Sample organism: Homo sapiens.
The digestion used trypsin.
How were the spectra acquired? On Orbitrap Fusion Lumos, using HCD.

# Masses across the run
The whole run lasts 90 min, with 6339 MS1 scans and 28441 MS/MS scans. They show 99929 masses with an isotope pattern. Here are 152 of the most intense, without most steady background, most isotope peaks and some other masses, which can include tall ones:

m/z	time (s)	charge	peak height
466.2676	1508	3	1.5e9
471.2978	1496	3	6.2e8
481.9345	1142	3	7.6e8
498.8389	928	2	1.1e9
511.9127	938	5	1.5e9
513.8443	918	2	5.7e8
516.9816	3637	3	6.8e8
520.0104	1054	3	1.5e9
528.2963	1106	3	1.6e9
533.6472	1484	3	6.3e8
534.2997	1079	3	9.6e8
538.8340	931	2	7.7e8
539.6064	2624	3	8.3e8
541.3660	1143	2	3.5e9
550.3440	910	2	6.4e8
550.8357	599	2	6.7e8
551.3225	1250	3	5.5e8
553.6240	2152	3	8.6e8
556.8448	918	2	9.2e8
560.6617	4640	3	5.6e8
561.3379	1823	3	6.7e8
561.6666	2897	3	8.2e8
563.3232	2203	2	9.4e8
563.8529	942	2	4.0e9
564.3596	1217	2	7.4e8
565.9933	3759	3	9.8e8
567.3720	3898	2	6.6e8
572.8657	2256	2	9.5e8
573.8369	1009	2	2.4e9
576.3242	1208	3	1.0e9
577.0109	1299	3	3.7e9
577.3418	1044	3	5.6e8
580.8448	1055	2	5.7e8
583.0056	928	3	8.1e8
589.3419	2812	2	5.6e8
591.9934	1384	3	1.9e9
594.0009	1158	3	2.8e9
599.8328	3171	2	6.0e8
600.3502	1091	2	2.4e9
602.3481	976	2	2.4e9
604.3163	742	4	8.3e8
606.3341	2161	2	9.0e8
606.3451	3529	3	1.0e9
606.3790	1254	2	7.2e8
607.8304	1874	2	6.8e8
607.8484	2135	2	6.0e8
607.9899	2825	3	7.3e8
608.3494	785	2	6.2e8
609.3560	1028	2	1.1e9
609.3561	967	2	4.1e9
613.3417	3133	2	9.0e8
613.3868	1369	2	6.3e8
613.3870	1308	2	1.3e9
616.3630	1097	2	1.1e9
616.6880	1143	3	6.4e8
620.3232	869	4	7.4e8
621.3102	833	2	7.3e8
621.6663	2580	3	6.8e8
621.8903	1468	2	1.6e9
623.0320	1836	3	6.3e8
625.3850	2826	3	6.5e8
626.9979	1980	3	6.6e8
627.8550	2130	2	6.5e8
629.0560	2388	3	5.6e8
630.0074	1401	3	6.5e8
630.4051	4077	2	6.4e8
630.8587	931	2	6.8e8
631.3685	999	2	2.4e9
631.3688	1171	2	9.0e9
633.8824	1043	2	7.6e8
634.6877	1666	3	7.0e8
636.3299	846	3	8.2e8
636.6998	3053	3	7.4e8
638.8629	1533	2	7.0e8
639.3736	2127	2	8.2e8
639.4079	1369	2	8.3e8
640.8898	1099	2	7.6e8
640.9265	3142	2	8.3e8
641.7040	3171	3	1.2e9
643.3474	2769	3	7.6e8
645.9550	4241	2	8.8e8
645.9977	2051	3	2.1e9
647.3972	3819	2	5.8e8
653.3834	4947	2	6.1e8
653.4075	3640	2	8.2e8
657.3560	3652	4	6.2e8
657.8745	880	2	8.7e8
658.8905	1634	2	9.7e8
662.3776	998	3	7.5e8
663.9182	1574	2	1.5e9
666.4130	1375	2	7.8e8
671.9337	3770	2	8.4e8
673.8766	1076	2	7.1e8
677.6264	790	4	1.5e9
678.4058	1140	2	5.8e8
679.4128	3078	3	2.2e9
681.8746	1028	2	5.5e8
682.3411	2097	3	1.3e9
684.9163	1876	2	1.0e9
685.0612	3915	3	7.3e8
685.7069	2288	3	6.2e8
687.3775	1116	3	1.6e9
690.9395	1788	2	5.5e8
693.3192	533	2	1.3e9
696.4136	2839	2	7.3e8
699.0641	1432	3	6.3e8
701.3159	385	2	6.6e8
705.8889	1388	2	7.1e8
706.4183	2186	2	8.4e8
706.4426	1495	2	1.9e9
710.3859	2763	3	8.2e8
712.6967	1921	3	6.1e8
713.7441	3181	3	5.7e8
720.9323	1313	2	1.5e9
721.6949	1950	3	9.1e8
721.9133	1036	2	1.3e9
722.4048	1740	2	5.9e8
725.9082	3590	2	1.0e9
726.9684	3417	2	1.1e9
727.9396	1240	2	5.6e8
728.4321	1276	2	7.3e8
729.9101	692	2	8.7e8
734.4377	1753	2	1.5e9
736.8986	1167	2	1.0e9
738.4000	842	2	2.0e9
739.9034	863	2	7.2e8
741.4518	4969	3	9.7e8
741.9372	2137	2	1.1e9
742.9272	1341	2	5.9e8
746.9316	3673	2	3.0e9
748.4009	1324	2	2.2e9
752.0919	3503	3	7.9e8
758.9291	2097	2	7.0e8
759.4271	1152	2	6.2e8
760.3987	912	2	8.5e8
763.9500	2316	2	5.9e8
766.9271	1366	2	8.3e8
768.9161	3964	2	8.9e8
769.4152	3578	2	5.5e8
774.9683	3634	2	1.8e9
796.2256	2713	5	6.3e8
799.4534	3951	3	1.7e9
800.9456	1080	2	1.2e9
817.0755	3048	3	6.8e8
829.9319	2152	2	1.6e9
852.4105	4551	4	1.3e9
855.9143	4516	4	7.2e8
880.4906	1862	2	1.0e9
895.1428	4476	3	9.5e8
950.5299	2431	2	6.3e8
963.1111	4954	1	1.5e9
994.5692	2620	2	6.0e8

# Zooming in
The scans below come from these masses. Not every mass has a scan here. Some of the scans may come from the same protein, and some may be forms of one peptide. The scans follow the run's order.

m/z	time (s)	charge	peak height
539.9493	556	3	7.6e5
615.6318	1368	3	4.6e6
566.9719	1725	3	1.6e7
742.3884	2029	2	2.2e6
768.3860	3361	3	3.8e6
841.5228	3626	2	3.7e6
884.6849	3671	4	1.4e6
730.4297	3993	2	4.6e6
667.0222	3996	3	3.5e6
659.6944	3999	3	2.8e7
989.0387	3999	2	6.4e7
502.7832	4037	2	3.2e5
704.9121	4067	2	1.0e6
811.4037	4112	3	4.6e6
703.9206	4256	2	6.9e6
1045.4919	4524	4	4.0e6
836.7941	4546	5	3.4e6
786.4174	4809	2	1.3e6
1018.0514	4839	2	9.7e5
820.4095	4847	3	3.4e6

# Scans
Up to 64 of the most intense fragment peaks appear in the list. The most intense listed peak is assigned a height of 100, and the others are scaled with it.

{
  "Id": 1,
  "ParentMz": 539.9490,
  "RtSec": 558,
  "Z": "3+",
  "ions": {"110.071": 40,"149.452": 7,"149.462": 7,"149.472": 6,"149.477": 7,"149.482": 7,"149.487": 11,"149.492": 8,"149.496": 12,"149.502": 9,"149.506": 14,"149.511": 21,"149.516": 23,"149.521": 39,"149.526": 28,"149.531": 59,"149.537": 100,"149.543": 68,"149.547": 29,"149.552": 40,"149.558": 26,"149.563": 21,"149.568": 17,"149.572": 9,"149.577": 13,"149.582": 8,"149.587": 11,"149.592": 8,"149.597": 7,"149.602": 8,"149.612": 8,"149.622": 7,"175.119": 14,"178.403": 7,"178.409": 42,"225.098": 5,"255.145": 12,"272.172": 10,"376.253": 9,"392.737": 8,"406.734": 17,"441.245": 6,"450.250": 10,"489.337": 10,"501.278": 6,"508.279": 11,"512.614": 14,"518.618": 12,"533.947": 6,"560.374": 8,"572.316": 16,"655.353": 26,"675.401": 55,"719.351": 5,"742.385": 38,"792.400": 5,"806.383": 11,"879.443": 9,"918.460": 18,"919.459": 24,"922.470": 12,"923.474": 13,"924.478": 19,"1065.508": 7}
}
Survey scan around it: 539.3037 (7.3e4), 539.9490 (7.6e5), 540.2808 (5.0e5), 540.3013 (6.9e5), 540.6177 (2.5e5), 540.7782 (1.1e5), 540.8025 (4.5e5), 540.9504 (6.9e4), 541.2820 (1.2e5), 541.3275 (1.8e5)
Assigned peaks: 110.07 immonium H | 175.12 y1 | 255.15 y2-NH3 | 272.17 y2 | 376.25 b1 | 406.73 b5^2+ | 441.25 b6-H2O^2+ | 450.25 b6^2+ | 489.34 b2 | 501.28 y4 | 518.62 parent-CH4SO^3+ | 533.95 parent-H2O^3+ | 560.37 b3 | 572.32 y5 | 655.35 y6-CH4SO | 675.40 b4 | 719.35 y6 | 742.39 y7-CH4SO | 806.38 y7 | 879.44 y8-CH4SO | 1065.51 y10-CH4SO
What it could be:
1. (tmtpro)-ALADHSM(ox)AQTPR (0.99)

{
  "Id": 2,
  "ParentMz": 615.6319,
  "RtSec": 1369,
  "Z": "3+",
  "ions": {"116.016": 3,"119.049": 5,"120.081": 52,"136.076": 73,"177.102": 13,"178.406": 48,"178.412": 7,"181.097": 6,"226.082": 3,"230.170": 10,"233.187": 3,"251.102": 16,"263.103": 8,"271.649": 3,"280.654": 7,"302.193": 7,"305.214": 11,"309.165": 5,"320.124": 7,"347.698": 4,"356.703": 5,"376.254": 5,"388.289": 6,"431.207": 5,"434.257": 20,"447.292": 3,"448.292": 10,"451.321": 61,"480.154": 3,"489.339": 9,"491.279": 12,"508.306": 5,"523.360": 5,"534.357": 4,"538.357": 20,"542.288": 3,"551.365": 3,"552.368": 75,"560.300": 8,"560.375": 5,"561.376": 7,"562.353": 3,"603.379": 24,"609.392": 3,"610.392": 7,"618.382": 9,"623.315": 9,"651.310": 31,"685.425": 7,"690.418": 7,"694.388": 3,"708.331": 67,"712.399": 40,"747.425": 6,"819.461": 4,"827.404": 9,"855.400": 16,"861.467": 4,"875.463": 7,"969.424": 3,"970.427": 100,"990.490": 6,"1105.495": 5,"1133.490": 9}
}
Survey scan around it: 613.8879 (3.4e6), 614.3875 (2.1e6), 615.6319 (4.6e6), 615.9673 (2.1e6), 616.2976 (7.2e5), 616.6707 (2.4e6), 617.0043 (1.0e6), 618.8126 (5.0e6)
Assigned peaks: 120.08 immonium F | 136.08 immonium Y | 263.10 internal FD | 305.21 tag ion | 320.12 internal GFD | 347.70 y3-H2O^2+ | 356.70 y3^2+ | 434.26 b1 | 451.32 y1 | 480.15 internal C(cam)GFD | 491.28 b2 | 534.36 y2-H2O | 552.37 y2 | 623.32 a3 | 651.31 b3 | 694.39 y3-H2O | 708.33 b4 | 712.40 y3 | 827.40 a5 | 855.40 b5 | 875.46 y4 | 970.43 b6 | 990.49 y5 | 1105.50 a7 | 1133.49 b7
What it could be:
1. (tmtpro)-EGC(cam)GFDYC(cam)TK(tmtpro) (0.99)

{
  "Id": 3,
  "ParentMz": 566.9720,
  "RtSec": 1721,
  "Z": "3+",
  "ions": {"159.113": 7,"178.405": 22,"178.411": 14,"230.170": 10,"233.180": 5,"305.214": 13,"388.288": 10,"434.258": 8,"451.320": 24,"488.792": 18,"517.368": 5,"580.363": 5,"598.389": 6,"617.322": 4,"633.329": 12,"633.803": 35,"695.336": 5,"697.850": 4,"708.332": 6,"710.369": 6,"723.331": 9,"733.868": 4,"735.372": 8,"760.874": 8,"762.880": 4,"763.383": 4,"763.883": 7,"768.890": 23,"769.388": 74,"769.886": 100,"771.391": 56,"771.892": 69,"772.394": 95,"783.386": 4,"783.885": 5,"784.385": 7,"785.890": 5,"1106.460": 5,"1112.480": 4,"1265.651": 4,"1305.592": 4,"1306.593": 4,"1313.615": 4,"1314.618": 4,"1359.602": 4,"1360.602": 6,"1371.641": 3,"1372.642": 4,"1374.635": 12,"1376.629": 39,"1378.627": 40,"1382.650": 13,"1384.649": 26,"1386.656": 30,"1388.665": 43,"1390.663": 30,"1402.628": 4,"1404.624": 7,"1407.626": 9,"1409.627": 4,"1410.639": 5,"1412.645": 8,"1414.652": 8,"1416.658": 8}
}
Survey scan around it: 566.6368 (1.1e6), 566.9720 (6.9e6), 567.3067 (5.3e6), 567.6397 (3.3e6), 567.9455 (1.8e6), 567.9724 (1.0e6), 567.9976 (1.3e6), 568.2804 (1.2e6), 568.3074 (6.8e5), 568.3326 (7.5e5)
Assigned peaks: nothing assigned
What it could be: none found

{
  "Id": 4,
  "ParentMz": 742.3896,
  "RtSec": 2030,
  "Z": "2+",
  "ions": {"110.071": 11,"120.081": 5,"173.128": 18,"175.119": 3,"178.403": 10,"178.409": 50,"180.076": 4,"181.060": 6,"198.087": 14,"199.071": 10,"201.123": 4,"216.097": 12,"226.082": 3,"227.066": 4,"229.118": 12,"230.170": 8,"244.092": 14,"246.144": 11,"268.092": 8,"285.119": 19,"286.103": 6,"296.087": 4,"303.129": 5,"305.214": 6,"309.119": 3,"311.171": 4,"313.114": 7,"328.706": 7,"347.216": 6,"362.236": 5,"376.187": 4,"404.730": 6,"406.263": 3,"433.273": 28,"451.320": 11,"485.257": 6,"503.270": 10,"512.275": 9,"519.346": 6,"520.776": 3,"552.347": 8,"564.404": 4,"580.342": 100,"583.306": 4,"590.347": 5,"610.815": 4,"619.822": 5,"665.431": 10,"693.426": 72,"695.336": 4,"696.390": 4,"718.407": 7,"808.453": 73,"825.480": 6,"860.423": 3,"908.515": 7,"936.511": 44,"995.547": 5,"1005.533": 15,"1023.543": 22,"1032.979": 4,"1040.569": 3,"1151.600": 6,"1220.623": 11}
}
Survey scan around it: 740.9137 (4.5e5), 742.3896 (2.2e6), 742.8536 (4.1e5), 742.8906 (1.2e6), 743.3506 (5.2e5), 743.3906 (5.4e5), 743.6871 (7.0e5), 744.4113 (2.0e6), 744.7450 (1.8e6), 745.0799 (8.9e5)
Assigned peaks: 120.08 immonium F | 173.13 internal SL-CO | 198.09 internal QS-H2O | 201.12 internal SL | 216.10 internal QS | 229.12 y2-NH3 | 244.09 internal DQ | 246.14 y2 | 285.12 internal SQS-H2O | 303.13 internal SQS | 305.21 tag ion | 362.24 b1 | 376.19 internal FID | 433.27 b2 | 552.35 a3 | 580.34 b3 | 665.43 a4 | 693.43 b4 | 808.45 b5 | 908.52 a6 | 936.51 b6 | 995.55 a7 | 1005.53 b7-H2O | 1023.54 b7 | 1151.60 b8 | 1220.62 b9-H2O
What it could be:
1. (tmtpro)-GAFIDQSQSLN (0.99)

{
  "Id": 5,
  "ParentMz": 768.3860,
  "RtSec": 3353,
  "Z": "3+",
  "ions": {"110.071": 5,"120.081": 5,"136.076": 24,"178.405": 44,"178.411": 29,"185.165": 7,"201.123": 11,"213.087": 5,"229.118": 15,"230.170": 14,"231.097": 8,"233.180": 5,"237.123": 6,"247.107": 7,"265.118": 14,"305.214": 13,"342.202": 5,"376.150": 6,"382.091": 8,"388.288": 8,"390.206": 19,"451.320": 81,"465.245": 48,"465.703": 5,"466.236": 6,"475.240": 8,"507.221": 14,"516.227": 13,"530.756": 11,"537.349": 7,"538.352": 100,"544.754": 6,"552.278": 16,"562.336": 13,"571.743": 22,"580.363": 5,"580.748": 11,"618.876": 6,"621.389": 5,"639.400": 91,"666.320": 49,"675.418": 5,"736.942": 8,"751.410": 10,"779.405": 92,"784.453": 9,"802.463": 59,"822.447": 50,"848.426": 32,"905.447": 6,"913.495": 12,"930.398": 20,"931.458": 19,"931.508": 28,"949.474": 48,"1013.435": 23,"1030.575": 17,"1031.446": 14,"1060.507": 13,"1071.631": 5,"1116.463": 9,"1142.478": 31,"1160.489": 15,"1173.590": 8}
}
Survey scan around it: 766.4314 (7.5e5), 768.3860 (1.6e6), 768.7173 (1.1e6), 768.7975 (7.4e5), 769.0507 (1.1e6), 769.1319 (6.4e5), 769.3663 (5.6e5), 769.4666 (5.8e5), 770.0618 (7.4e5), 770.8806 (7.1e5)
Assigned peaks: 136.08 immonium Y | 201.12 internal VE-CO | 213.09 internal TE-H2O | 229.12 internal VE | 231.10 internal TE | 237.12 internal YT-CO | 247.11 internal YT-H2O | 265.12 internal YT | 305.21 tag ion | 342.20 internal EIV | 382.09 internal C(triox)TE | 451.32 y1 | 465.25 b1 | 538.35 y2 | 552.28 b2 | 621.39 y3-H2O | 639.40 y3 | 666.32 b3 | 751.41 a4 | 779.41 b4 | 784.45 y4-H2O | 802.46 y4 | 913.50 y5-H2O | 930.40 b5 | 931.51 y5 | 1013.44 b6-H2O | 1030.58 y6 | 1031.45 b6 | 1142.48 b7-H2O | 1160.49 b7
What it could be:
1. (tmtpro)-C(cam)SNLC(triox)TEIVEYTSK(tmtpro) (0.90)

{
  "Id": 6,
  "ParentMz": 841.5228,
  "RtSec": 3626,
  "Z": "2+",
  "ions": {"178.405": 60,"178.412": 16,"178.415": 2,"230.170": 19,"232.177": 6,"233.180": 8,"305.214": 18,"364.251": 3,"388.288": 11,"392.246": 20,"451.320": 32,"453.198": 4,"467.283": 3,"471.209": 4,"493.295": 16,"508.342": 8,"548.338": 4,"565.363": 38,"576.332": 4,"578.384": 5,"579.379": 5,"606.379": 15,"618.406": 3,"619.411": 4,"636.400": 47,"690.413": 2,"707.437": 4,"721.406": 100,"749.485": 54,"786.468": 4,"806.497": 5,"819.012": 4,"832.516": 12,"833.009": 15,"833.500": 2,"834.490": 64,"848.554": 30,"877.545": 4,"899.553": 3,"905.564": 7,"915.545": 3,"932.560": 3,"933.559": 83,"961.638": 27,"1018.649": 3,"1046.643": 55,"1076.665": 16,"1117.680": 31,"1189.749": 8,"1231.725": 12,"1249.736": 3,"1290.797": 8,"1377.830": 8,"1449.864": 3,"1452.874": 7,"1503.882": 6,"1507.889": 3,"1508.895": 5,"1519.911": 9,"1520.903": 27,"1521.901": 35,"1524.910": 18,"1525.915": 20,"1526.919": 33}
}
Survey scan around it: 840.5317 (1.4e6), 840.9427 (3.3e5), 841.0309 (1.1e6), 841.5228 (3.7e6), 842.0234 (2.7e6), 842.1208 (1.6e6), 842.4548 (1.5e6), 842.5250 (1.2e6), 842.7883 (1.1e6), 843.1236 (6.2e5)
Assigned peaks: 305.21 tag ion | 364.25 a1 | 392.25 b1 | 451.32 y1 | 493.30 b2 | 548.34 y2-NH3 | 565.36 y2 | 578.38 a3 | 606.38 b3 | 636.40 y3 | 721.41 b4 | 749.49 y4 | 806.50 a5 | 832.52 parent-H2O^2+ | 833.01 parent-NH3^2+ | 834.49 b5 | 848.55 y5 | 905.56 a6 | 915.55 b6-H2O | 933.56 b6 | 961.64 y6 | 1018.65 a7 | 1046.64 b7 | 1076.67 y7 | 1117.68 b8 | 1189.75 y8 | 1231.73 b9 | 1290.80 y9
What it could be:
1. (tmtpro)-STLDIVLANK(tmtpro) (0.99)

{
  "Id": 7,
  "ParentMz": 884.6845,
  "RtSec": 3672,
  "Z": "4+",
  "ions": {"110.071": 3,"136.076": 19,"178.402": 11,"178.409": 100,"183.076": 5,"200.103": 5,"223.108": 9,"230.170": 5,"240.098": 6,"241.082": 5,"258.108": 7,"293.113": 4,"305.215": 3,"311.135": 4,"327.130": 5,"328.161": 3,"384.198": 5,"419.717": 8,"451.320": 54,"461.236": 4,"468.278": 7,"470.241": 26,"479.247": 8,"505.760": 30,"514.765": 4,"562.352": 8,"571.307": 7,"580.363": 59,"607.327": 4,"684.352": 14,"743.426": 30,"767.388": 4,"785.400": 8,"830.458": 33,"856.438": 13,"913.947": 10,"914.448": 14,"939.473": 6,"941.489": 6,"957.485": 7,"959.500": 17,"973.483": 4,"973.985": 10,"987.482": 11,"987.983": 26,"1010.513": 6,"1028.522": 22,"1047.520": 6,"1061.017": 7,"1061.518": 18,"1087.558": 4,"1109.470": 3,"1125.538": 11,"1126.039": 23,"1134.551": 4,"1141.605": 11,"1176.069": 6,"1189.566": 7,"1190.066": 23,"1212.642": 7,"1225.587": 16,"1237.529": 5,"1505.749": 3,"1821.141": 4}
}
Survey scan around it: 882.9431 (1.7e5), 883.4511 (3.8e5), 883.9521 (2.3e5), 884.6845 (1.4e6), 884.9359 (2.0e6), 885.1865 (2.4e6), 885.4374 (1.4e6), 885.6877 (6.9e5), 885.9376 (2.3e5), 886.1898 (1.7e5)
Assigned peaks: 110.07 immonium H | 136.08 immonium Y | 200.10 internal QA | 240.10 internal EQ-H2O | 258.11 internal EQ | 293.11 internal YE | 305.22 tag ion | 328.16 internal QAQ | 451.32 y1 | 468.28 b1 | 562.35 y2-H2O | 580.36 y2 | 684.35 b3 | 743.43 y3 | 767.39 b4-H2O | 785.40 b4 | 830.46 y4 | 856.44 b5 | 913.95 b14^2+ | 914.45 b14^2+ isotope | 939.47 b6-H2O | 941.49 y5-H2O | 957.49 b6 | 959.50 y5 | 987.48 b15^2+ | 1010.51 b7-H2O | 1028.52 b7 | 1061.02 b16^2+ | 1087.56 y6 | 1125.54 b17^2+ | 1126.04 b17^2+ isotope | 1141.61 b8 | 1189.57 b18^2+ | 1212.64 b9
What it could be:
1. (tmtpro)-YSETATAIAYEQHGFFEQAQESYEK(tmtpro) (0.99)

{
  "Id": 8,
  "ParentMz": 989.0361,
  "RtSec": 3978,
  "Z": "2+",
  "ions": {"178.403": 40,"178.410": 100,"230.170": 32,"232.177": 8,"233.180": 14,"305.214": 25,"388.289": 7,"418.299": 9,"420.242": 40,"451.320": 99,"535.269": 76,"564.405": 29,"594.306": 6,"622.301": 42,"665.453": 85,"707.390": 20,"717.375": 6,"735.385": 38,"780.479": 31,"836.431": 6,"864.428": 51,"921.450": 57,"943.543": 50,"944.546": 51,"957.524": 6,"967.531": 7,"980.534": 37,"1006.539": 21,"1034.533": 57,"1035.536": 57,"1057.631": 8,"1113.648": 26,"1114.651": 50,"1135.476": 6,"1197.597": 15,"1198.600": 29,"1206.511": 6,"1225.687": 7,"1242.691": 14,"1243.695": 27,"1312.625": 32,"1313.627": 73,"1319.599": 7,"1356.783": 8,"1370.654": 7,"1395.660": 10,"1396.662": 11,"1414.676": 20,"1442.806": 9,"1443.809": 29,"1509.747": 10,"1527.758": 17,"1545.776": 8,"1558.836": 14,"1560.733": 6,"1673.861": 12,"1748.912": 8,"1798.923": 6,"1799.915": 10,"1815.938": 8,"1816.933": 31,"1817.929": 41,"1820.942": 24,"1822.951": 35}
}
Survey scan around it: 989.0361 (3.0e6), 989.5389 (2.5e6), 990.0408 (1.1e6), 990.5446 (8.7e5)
Assigned peaks: 305.21 tag ion | 420.24 b1 | 451.32 y1 | 535.27 b2 | 564.41 y2 | 594.31 a3 | 622.30 b3 | 665.45 y3 | 707.39 a4 | 717.38 b4-H2O | 735.39 b4 | 780.48 y4 | 836.43 a5 | 864.43 b5 | 921.45 b6 | 943.54 y5 | 944.55 y5 isotope | 980.53 parent-NH3^2+ | 1006.54 a7 | 1034.53 b7 | 1035.54 b7 isotope | 1113.65 y7 | 1197.60 b8 | 1242.69 y8 | 1312.63 b9 | 1395.66 b10-H2O | 1396.66 b10-H2O isotope | 1442.81 y10
What it could be:
1. (tmtpro)-DDSIEGIYDTLK(tmtpro) (0.99)

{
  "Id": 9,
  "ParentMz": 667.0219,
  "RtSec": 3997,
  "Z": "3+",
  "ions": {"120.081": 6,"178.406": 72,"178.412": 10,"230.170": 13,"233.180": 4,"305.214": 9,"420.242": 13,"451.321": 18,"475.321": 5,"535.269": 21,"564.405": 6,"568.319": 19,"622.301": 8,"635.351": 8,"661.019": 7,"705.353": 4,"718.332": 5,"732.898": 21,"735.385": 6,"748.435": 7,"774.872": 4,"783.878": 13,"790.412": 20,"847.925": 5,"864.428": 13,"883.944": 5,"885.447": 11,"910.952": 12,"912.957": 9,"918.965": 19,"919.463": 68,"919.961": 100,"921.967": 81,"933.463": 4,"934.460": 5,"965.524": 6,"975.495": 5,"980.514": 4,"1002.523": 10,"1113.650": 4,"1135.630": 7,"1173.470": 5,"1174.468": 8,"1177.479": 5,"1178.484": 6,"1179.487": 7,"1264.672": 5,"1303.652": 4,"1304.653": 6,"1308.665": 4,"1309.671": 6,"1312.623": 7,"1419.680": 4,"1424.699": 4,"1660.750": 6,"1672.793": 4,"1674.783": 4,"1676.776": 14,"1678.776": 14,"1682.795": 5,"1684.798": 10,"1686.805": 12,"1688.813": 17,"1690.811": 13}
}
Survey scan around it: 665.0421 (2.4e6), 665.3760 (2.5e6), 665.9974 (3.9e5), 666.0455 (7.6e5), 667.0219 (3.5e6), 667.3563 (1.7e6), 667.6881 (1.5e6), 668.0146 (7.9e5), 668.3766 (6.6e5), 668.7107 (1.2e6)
Against scan 8, this peptide measures about 21.99 Da heavier. Shared peaks include that scan's b1, b2, b3, b4, b5, y1 and y2. Moved by the same mass: that scan's y5 to 965.52, y7 to 1135.63, y8 to 1264.67.
Assigned peaks: 305.21 tag ion | 420.24 b1 | 451.32 y1 | 535.27 b2 | 564.41 y2 | 568.32 y7^2+ | 622.30 b3 | 661.02 parent-H2O^3+ | 732.90 y10^2+ | 735.39 b4 | 790.41 y11^2+ | 864.43 b5 | 965.52 y5 | 1135.63 y7 | 1264.67 y8
What it could be:
1. (tmtpro)-DDSIEGIYDTLK(tmtpro) with a sodium ion in place of a proton (+21.982 Da) (unlocalised) (0.90)

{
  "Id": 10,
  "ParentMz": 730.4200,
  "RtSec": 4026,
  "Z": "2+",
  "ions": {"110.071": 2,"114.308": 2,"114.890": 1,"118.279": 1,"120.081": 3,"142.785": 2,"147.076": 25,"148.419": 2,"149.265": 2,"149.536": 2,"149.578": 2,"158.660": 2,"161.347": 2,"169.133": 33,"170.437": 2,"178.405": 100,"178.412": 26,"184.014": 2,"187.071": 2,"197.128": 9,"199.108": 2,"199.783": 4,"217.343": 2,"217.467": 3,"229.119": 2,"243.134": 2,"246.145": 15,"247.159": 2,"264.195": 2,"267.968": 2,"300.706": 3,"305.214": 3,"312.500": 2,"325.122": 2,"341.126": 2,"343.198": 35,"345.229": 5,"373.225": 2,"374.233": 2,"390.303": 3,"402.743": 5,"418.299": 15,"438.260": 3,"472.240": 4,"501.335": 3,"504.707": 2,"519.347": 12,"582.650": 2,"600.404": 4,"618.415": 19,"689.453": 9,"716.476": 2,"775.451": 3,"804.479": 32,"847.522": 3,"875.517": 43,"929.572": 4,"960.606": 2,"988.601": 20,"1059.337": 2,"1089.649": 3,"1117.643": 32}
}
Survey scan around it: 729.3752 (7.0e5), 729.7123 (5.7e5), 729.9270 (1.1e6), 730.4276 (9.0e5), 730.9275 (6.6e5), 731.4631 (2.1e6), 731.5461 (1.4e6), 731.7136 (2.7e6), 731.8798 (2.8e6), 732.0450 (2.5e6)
Assigned peaks: 147.08 y1 | 169.13 internal PV-CO | 187.07 internal AD | 197.13 internal PV | 229.12 y2-NH3 | 243.13 internal LE | 246.15 y2 | 305.21 tag ion | 343.20 y3 | 390.30 a1 | 418.30 b1 | 472.24 y4 | 501.34 b2-H2O | 519.35 b2 | 600.40 b3-H2O | 618.42 b3 | 689.45 b4 | 804.48 b5 | 847.52 a6 | 875.52 b6 | 960.61 a7 | 988.60 b7 | 1089.65 a8 | 1117.64 b8
What it could be:
1. (tmtpro)-LTVADALEPVQ (0.99)

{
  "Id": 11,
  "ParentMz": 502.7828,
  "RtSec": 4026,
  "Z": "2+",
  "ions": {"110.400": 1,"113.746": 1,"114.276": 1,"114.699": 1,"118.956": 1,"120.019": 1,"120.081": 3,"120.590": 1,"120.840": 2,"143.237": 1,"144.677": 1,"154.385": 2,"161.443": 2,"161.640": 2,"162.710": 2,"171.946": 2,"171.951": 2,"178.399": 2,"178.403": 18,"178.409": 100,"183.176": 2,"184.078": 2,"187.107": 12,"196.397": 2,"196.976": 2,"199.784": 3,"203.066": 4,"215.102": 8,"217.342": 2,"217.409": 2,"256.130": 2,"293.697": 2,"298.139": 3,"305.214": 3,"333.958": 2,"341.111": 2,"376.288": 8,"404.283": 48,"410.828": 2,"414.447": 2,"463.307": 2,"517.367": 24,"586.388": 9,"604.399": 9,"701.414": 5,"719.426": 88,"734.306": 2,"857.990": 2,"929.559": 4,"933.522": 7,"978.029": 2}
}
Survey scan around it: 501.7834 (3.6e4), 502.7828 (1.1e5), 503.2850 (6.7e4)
Assigned peaks: nothing assigned
What it could be: unknown

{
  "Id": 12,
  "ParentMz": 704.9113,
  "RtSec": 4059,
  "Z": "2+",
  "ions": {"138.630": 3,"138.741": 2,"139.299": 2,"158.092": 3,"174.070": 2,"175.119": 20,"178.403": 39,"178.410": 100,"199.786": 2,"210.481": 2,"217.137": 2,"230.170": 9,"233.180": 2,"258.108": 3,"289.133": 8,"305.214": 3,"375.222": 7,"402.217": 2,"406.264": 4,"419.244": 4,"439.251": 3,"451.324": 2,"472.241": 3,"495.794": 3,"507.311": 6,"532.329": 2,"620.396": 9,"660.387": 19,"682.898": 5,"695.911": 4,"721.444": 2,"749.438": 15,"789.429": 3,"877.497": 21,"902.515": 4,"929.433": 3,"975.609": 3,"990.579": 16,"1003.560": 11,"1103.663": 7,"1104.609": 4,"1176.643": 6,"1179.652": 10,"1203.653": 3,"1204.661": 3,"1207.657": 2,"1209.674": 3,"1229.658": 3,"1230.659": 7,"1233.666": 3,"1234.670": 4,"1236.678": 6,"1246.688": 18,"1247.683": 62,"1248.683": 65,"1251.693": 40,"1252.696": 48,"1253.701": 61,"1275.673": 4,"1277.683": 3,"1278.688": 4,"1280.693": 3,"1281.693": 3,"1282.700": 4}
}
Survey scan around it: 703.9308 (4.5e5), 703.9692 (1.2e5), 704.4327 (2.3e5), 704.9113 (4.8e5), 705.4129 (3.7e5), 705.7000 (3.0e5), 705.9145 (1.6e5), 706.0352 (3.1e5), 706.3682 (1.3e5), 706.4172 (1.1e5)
Assigned peaks: 158.09 y1-NH3 | 175.12 y1 | 289.13 y2-NH3 | 305.21 tag ion | 402.22 y3-NH3 | 406.26 b1 | 419.24 y3 | 472.24 internal TLEQ | 507.31 b2 | 532.33 y4 | 620.40 b3 | 660.39 y5 | 695.91 parent-H2O^2+ | 721.44 a4 | 749.44 b4 | 789.43 y6 | 877.50 b5 | 902.52 y7 | 990.58 b6 | 1003.56 y8 | 1103.66 b7
What it could be:
1. (tmtpro)-TTLEQLLMR (0.99)

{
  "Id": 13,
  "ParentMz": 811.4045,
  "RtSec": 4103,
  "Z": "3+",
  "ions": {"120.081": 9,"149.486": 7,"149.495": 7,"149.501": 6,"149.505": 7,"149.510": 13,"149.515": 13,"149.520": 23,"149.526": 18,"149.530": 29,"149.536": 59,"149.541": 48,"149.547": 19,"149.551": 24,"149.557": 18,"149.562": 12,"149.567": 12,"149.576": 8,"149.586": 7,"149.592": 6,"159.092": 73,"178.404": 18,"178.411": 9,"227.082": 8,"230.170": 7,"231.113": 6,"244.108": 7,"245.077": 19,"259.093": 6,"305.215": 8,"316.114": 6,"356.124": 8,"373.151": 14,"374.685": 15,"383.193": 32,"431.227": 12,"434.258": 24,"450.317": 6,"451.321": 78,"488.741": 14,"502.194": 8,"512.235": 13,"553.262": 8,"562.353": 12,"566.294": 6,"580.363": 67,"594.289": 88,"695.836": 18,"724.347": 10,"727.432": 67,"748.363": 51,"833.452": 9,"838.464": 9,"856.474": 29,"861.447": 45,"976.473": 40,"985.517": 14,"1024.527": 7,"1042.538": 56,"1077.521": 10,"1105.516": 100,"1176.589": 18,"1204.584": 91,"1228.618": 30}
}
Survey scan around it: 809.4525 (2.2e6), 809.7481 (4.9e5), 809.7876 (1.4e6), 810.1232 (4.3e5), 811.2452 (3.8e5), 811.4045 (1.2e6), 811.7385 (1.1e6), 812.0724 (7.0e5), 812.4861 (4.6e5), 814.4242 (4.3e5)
Assigned peaks: 120.08 immonium F | 159.09 immonium W | 244.11 internal WG | 245.08 internal DE | 259.09 internal EE | 305.22 tag ion | 316.11 internal GEE | 373.15 internal WGE | 383.19 internal PGLD | 434.26 b1 | 451.32 y1 | 502.19 internal WGEE | 512.24 internal PGLDE | 562.35 y2-H2O | 566.29 a2 | 580.36 y2 | 594.29 b2 | 727.43 y3 | 748.36 b4 | 833.45 a5 | 838.46 y4-H2O | 856.47 y4 | 861.45 b5 | 976.47 b6 | 985.52 y5 | 1024.53 y6-H2O | 1042.54 y6 | 1077.52 a7 | 1105.52 b7 | 1176.59 a8 | 1204.58 b8 | 1228.62 y7
What it could be:
1. (tmtpro)-EC(cam)PGLDEVWGEEFEK(tmtpro) (0.99)

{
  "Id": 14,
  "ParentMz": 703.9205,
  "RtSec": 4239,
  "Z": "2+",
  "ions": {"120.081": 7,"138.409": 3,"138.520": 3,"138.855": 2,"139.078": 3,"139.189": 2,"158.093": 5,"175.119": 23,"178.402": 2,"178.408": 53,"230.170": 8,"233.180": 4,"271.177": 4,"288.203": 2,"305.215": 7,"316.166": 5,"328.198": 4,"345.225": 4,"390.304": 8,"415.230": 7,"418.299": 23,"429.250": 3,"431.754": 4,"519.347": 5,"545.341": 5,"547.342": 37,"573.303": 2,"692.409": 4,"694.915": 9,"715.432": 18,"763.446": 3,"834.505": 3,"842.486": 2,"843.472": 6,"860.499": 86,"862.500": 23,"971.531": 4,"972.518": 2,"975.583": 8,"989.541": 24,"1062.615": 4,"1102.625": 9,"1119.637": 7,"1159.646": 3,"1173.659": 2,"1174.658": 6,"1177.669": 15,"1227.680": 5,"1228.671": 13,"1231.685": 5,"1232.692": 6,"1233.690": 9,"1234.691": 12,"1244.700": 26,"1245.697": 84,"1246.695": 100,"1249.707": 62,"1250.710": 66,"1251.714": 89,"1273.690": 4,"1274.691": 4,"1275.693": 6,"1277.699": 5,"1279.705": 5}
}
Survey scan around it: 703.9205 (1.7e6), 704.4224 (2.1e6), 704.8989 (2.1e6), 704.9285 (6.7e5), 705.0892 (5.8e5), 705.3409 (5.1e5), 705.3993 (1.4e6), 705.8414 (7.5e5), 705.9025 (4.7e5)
Assigned peaks: 120.08 immonium F | 158.09 y1-NH3 | 175.12 y1 | 271.18 y2-NH3 | 288.20 y2 | 305.22 tag ion | 316.17 internal PAF | 328.20 y3-NH3 | 345.23 y3 | 390.30 a1 | 415.23 y4-NH3 | 418.30 b1 | 429.25 internal PAFL | 519.35 a2 | 545.34 y5 | 547.34 b2 | 573.30 internal PAFLSG | 692.41 y6 | 694.92 parent-H2O^2+ | 715.43 b4 | 763.45 y7 | 834.51 a5 | 842.49 y8-H2O | 843.47 y8-NH3 | 860.50 y8 | 862.50 b5 | 971.53 y9-H2O | 972.52 y9-NH3 | 975.58 b6 | 989.54 y9 | 1062.62 b7 | 1119.64 b8
What it could be:
1. (tmtpro)-LEPAFLSGLR (0.99)

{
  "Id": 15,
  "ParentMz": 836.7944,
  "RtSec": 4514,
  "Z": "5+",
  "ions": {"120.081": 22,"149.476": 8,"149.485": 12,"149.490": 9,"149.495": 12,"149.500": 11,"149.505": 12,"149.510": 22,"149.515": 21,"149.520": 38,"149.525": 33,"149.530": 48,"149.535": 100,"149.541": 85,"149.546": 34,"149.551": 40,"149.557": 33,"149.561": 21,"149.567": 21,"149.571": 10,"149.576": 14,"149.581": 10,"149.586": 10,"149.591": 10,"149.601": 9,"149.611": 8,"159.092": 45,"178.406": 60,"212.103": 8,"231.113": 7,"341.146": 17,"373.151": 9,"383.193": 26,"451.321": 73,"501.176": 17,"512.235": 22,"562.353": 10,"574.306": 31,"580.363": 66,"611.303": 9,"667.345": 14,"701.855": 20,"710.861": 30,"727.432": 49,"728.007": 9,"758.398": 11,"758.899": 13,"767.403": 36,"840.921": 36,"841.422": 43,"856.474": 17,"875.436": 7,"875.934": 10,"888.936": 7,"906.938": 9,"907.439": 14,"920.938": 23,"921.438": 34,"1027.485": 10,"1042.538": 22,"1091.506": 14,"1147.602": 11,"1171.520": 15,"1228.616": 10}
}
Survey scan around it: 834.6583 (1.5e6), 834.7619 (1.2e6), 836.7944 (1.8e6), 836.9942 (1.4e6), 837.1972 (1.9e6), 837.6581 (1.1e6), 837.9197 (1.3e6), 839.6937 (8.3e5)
Assigned peaks: 120.08 immonium F | 159.09 immonium W | 341.15 internal PNE | 373.15 internal WGE | 383.19 internal PGLD | 451.32 y1 | 501.18 internal C(cam)PNE | 512.24 internal PGLDE | 562.35 y2-H2O | 574.31 b7^2+ | 580.36 y2 | 611.30 internal PGLDEV | 667.35 b8^2+ | 701.86 b9-H2O^2+ | 710.86 b9^2+ | 727.43 y3 | 758.40 b10-H2O^2+ | 758.90 b10-H2O^2+ isotope | 767.40 b10^2+ | 840.92 b11^2+ | 841.42 b11^2+ isotope | 856.47 y4 | 920.94 b12^2+ | 921.44 b12^2+ isotope | 1042.54 y6 | 1147.60 b7 | 1228.62 y7
What it could be:
1. (tmtpro)-RVETNQDWSLM(ox)C(cam)PNEC(cam)PGLDEVWGEEFEK(tmtpro) at M+1 (0.70)
2. (tmtpro)-RVETNQDWSLM(ox)C(cam)PN(deam)EC(cam)PGLDEVWGEEFEK(tmtpro) (0.20)
Deamidation and a 13C precursor both add about 1 Da.

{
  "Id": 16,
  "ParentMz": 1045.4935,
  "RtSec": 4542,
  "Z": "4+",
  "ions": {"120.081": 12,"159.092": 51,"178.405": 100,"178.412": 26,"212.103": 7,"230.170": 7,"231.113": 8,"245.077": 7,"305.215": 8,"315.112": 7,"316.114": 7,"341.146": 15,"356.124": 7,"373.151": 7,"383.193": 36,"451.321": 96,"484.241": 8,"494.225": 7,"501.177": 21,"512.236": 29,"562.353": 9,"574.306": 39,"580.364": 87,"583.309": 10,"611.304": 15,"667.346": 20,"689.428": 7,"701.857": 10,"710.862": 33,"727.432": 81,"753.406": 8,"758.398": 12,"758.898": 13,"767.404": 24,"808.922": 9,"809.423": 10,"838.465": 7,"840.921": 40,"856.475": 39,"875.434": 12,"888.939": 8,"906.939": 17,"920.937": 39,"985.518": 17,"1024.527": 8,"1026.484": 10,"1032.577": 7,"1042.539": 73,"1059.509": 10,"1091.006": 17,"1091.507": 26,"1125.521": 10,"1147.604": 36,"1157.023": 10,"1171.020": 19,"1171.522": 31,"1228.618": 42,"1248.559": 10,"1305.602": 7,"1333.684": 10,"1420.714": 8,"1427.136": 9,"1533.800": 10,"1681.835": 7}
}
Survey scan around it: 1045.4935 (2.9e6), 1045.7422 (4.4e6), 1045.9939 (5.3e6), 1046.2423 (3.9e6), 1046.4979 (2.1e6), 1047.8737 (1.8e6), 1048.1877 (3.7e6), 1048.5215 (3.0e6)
Against scan 13, this peptide measures about 1746.75 Da heavier. Shared peaks include scan 13's y1, y2, y3, y4, y5, y6 and y7.
Assigned peaks: 120.08 immonium F | 159.09 immonium W | 212.10 internal PN | 245.08 internal DE | 305.22 tag ion | 315.11 internal C(cam)PG | 316.11 internal GEE | 341.15 internal PNE | 373.15 internal WGE | 383.19 internal PGLD | 451.32 y1 | 501.18 internal C(cam)PNE | 512.24 internal PGLDE | 562.35 y2-H2O | 574.31 b7^2+ | 580.36 y2 | 611.30 internal PGLDEV | 667.35 b8^2+ | 689.43 b3 | 701.86 b9-H2O^2+ | 710.86 b9^2+ | 727.43 y3 | 758.40 b10-H2O^2+ | 758.90 b10-H2O^2+ isotope | 767.40 b10^2+ | 838.47 y4-H2O | 840.92 b11^2+ | 856.48 y4 | 920.94 b12^2+ | 985.52 y5 | 1024.53 y6-H2O | 1026.48 b14^2+ | 1032.58 b6 | 1042.54 y6 | 1091.01 b15^2+ | 1091.51 b15^2+ isotope | 1147.60 b7 | 1171.02 b16^2+ | 1171.52 b16^2+ isotope | 1228.62 y7 | 1333.68 b8 | 1420.71 b9 | 1533.80 b10
What it could be:
1. (tmtpro)-RVETNQDWSLM(ox)C(cam)PNEC(cam)PGLDEVWGEEFEK(tmtpro) (0.99)

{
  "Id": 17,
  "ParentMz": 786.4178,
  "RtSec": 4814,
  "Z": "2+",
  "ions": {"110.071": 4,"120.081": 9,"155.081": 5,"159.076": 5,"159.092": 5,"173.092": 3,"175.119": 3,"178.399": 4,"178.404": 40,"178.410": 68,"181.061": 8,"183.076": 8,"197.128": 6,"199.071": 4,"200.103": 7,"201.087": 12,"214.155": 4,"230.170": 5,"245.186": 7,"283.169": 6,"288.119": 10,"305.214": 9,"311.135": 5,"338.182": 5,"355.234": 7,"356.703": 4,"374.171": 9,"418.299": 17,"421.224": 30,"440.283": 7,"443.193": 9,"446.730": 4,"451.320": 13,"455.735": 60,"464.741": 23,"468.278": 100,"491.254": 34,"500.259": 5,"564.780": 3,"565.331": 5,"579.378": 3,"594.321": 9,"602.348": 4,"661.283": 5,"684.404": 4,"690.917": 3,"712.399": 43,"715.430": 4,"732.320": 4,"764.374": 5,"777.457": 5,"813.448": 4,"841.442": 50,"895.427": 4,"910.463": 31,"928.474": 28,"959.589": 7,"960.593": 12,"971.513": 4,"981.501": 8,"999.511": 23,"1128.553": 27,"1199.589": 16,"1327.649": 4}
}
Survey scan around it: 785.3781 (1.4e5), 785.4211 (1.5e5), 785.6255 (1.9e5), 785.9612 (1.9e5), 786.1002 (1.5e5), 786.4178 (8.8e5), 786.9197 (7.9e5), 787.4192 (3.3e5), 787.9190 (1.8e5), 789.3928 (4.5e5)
Assigned peaks: 120.08 immonium F | 159.08 internal SA | 173.09 internal AE-CO | 183.08 internal AE-H2O | 200.10 internal AQ | 201.09 internal AE | 245.19 y2 | 288.12 internal ESA | 305.21 tag ion | 355.23 y3-H2O | 374.17 internal PFE | 440.28 a1 | 468.28 b1 | 565.33 b2 | 661.28 internal PFESAE | 684.40 a3 | 712.40 b3 | 813.45 a4 | 841.44 b4 | 910.46 b5-H2O | 928.47 b5 | 971.51 a6 | 981.50 b6-H2O | 999.51 b6 | 1128.55 b7 | 1199.59 b8 | 1327.65 b9
What it could be:
1. (tmtpro)-YPFESAEAQLL (0.99)

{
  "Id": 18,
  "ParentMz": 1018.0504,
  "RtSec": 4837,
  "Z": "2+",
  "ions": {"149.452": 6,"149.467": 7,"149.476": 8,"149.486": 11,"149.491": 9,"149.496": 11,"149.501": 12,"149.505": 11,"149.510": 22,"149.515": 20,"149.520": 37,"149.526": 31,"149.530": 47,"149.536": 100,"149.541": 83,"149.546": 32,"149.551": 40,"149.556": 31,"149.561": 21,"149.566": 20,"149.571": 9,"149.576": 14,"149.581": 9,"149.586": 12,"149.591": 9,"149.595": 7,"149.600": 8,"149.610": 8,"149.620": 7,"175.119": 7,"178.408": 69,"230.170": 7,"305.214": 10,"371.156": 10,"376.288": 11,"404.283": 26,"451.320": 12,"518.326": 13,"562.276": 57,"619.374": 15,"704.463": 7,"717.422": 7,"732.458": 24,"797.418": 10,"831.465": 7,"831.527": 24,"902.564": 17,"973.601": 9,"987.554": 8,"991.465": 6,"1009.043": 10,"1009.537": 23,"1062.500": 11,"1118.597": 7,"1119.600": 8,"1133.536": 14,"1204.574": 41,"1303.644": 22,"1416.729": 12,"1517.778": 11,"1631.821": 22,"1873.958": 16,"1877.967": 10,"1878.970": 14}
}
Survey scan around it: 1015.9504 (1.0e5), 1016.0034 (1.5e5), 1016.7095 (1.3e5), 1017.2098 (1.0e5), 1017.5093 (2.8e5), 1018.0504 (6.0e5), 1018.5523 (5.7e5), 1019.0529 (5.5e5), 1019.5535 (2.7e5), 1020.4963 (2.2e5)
Assigned peaks: 175.12 y1 | 305.21 tag ion | 376.29 a1 | 404.28 b1 | 518.33 b2 | 562.28 y4 | 619.37 b3 | 704.46 a4 | 732.46 b4 | 831.53 b5 | 902.56 b6 | 973.60 b7 | 991.47 y8 | 1009.04 parent-H2O^2+ | 1009.54 parent-NH3^2+ | 1062.50 y9 | 1133.54 y10 | 1204.57 y11 | 1303.64 y12 | 1416.73 y13 | 1517.78 y14 | 1631.82 y15
What it could be:
1. (tmtpro)-VNTLVAAANSLDNLC(cam)R (0.99)

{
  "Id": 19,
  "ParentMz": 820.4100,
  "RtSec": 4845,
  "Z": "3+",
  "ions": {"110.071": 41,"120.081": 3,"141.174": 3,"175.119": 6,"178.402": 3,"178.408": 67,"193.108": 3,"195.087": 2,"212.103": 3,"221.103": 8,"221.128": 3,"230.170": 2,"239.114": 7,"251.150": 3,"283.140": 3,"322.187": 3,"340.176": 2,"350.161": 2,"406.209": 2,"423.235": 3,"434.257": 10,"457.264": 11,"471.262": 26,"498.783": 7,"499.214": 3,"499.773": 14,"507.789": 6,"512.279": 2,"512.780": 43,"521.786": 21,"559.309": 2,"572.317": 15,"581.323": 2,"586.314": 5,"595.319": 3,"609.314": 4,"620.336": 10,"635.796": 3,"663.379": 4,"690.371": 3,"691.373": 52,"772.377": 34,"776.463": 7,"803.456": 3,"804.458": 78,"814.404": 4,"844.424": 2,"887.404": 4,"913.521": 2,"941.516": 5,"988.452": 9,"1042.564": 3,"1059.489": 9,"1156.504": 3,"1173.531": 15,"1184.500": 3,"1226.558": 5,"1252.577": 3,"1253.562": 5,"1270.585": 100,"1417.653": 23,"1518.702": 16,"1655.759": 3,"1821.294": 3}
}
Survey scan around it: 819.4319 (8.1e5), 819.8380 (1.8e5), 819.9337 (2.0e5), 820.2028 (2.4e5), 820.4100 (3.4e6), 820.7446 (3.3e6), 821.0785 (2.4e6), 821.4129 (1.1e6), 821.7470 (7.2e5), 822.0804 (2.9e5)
Assigned peaks: 110.07 immonium H | 120.08 immonium F | 175.12 y1 | 212.10 internal PN | 221.10 internal HT-H2O | 239.11 internal HT | 251.15 internal LH | 283.14 internal PNA | 322.19 y2 | 406.21 y3-NH3 | 423.24 y3 | 434.26 b1 | 471.26 b5^2+ | 499.21 internal PNATD | 512.78 b6-H2O^2+ | 521.79 b6^2+ | 586.31 b7-H2O^2+ | 595.32 b7^2+ | 609.31 y4 | 620.34 b2 | 635.80 y10^2+ | 663.38 a3 | 691.37 b3 | 772.38 y5 | 776.46 a4 | 804.46 b4 | 814.40 parent-H2O^3+ | 844.42 b12^2+ | 887.40 y6 | 913.52 a5 | 941.52 b5 | 988.45 y7 | 1042.56 b6 | 1059.49 y8 | 1156.50 y9-NH3 | 1173.53 y9 | 1252.58 y10-H2O | 1253.56 y10-NH3 | 1270.59 y10 | 1417.65 y11 | 1518.70 y12 | 1655.76 y13
What it could be:
1. (tmtpro)-EWALHTFPNATDYWTFR (0.99)

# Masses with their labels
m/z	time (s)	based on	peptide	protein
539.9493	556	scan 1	(tmtpro)-ALADHSM(ox)AQTPR	SRPRA
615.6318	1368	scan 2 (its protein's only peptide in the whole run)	(tmtpro)-EGC(cam)GFDYC(cam)TK(tmtpro)	FBXO5 (rests on one peptide)
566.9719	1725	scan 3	unknown	-
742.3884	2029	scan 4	(tmtpro)-GAFIDQSQSLN	RRM1
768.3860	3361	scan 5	(tmtpro)-C(cam)SNLC(triox)TEIVEYTSK(tmtpro)	RRM1
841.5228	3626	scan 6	(tmtpro)-STLDIVLANK(tmtpro)	RRM1
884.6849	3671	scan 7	(tmtpro)-YSETATAIAYEQHGFFEQAQESYEK(tmtpro)	TRRAP
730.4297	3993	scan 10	(tmtpro)-LTVADALEPVQ	PRKAR1A (or a close relative)
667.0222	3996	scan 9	(tmtpro)-DDSIEGIYDTLK(tmtpro) + a sodium ion in place of a proton (+21.982 Da) (site open)	RRM1
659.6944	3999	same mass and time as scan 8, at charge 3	(tmtpro)-DDSIEGIYDTLK(tmtpro)	RRM1
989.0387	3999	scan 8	(tmtpro)-DDSIEGIYDTLK(tmtpro)	RRM1
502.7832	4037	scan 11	unknown	-
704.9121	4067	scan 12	(tmtpro)-TTLEQLLMR	TRRAP
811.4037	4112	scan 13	(tmtpro)-EC(cam)PGLDEVWGEEFEK(tmtpro)	RRM1
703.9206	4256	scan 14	(tmtpro)-LEPAFLSGLR	TRRAP
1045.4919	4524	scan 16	(tmtpro)-RVETNQDWSLM(ox)C(cam)PNEC(cam)PGLDEVWGEEFEK(tmtpro)	RRM1
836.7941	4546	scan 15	(tmtpro)-RVETNQDWSLM(ox)C(cam)PNEC(cam)PGLDEVWGEEFEK(tmtpro) at M+1 (uncertain)	RRM1
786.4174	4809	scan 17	(tmtpro)-YPFESAEAQLL	RRM1
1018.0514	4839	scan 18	(tmtpro)-VNTLVAAANSLDNLC(cam)R	TRRAP
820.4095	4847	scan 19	(tmtpro)-EWALHTFPNATDYWTFR	TRRAP

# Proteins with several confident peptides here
- Scans 4, 5, 6, 8, 9, 13, 15, 16 and 17: 7 peptides of Ribonucleoside-diphosphate reductase large subunit (RRM1, P23921). These scans cover residues 119-128, 225-236, 341-369, 425-438, 517-527 and 699-709 of its 792 residues.
- Scans 7, 12, 14, 18 and 19: 5 peptides of Transformation/transcription domain-associated protein (TRRAP, Q9Y4A5). These scans cover residues 1208-1216, 2439-2448, 2771-2795, 3653-3669 and 3835-3850 of its 3859 residues.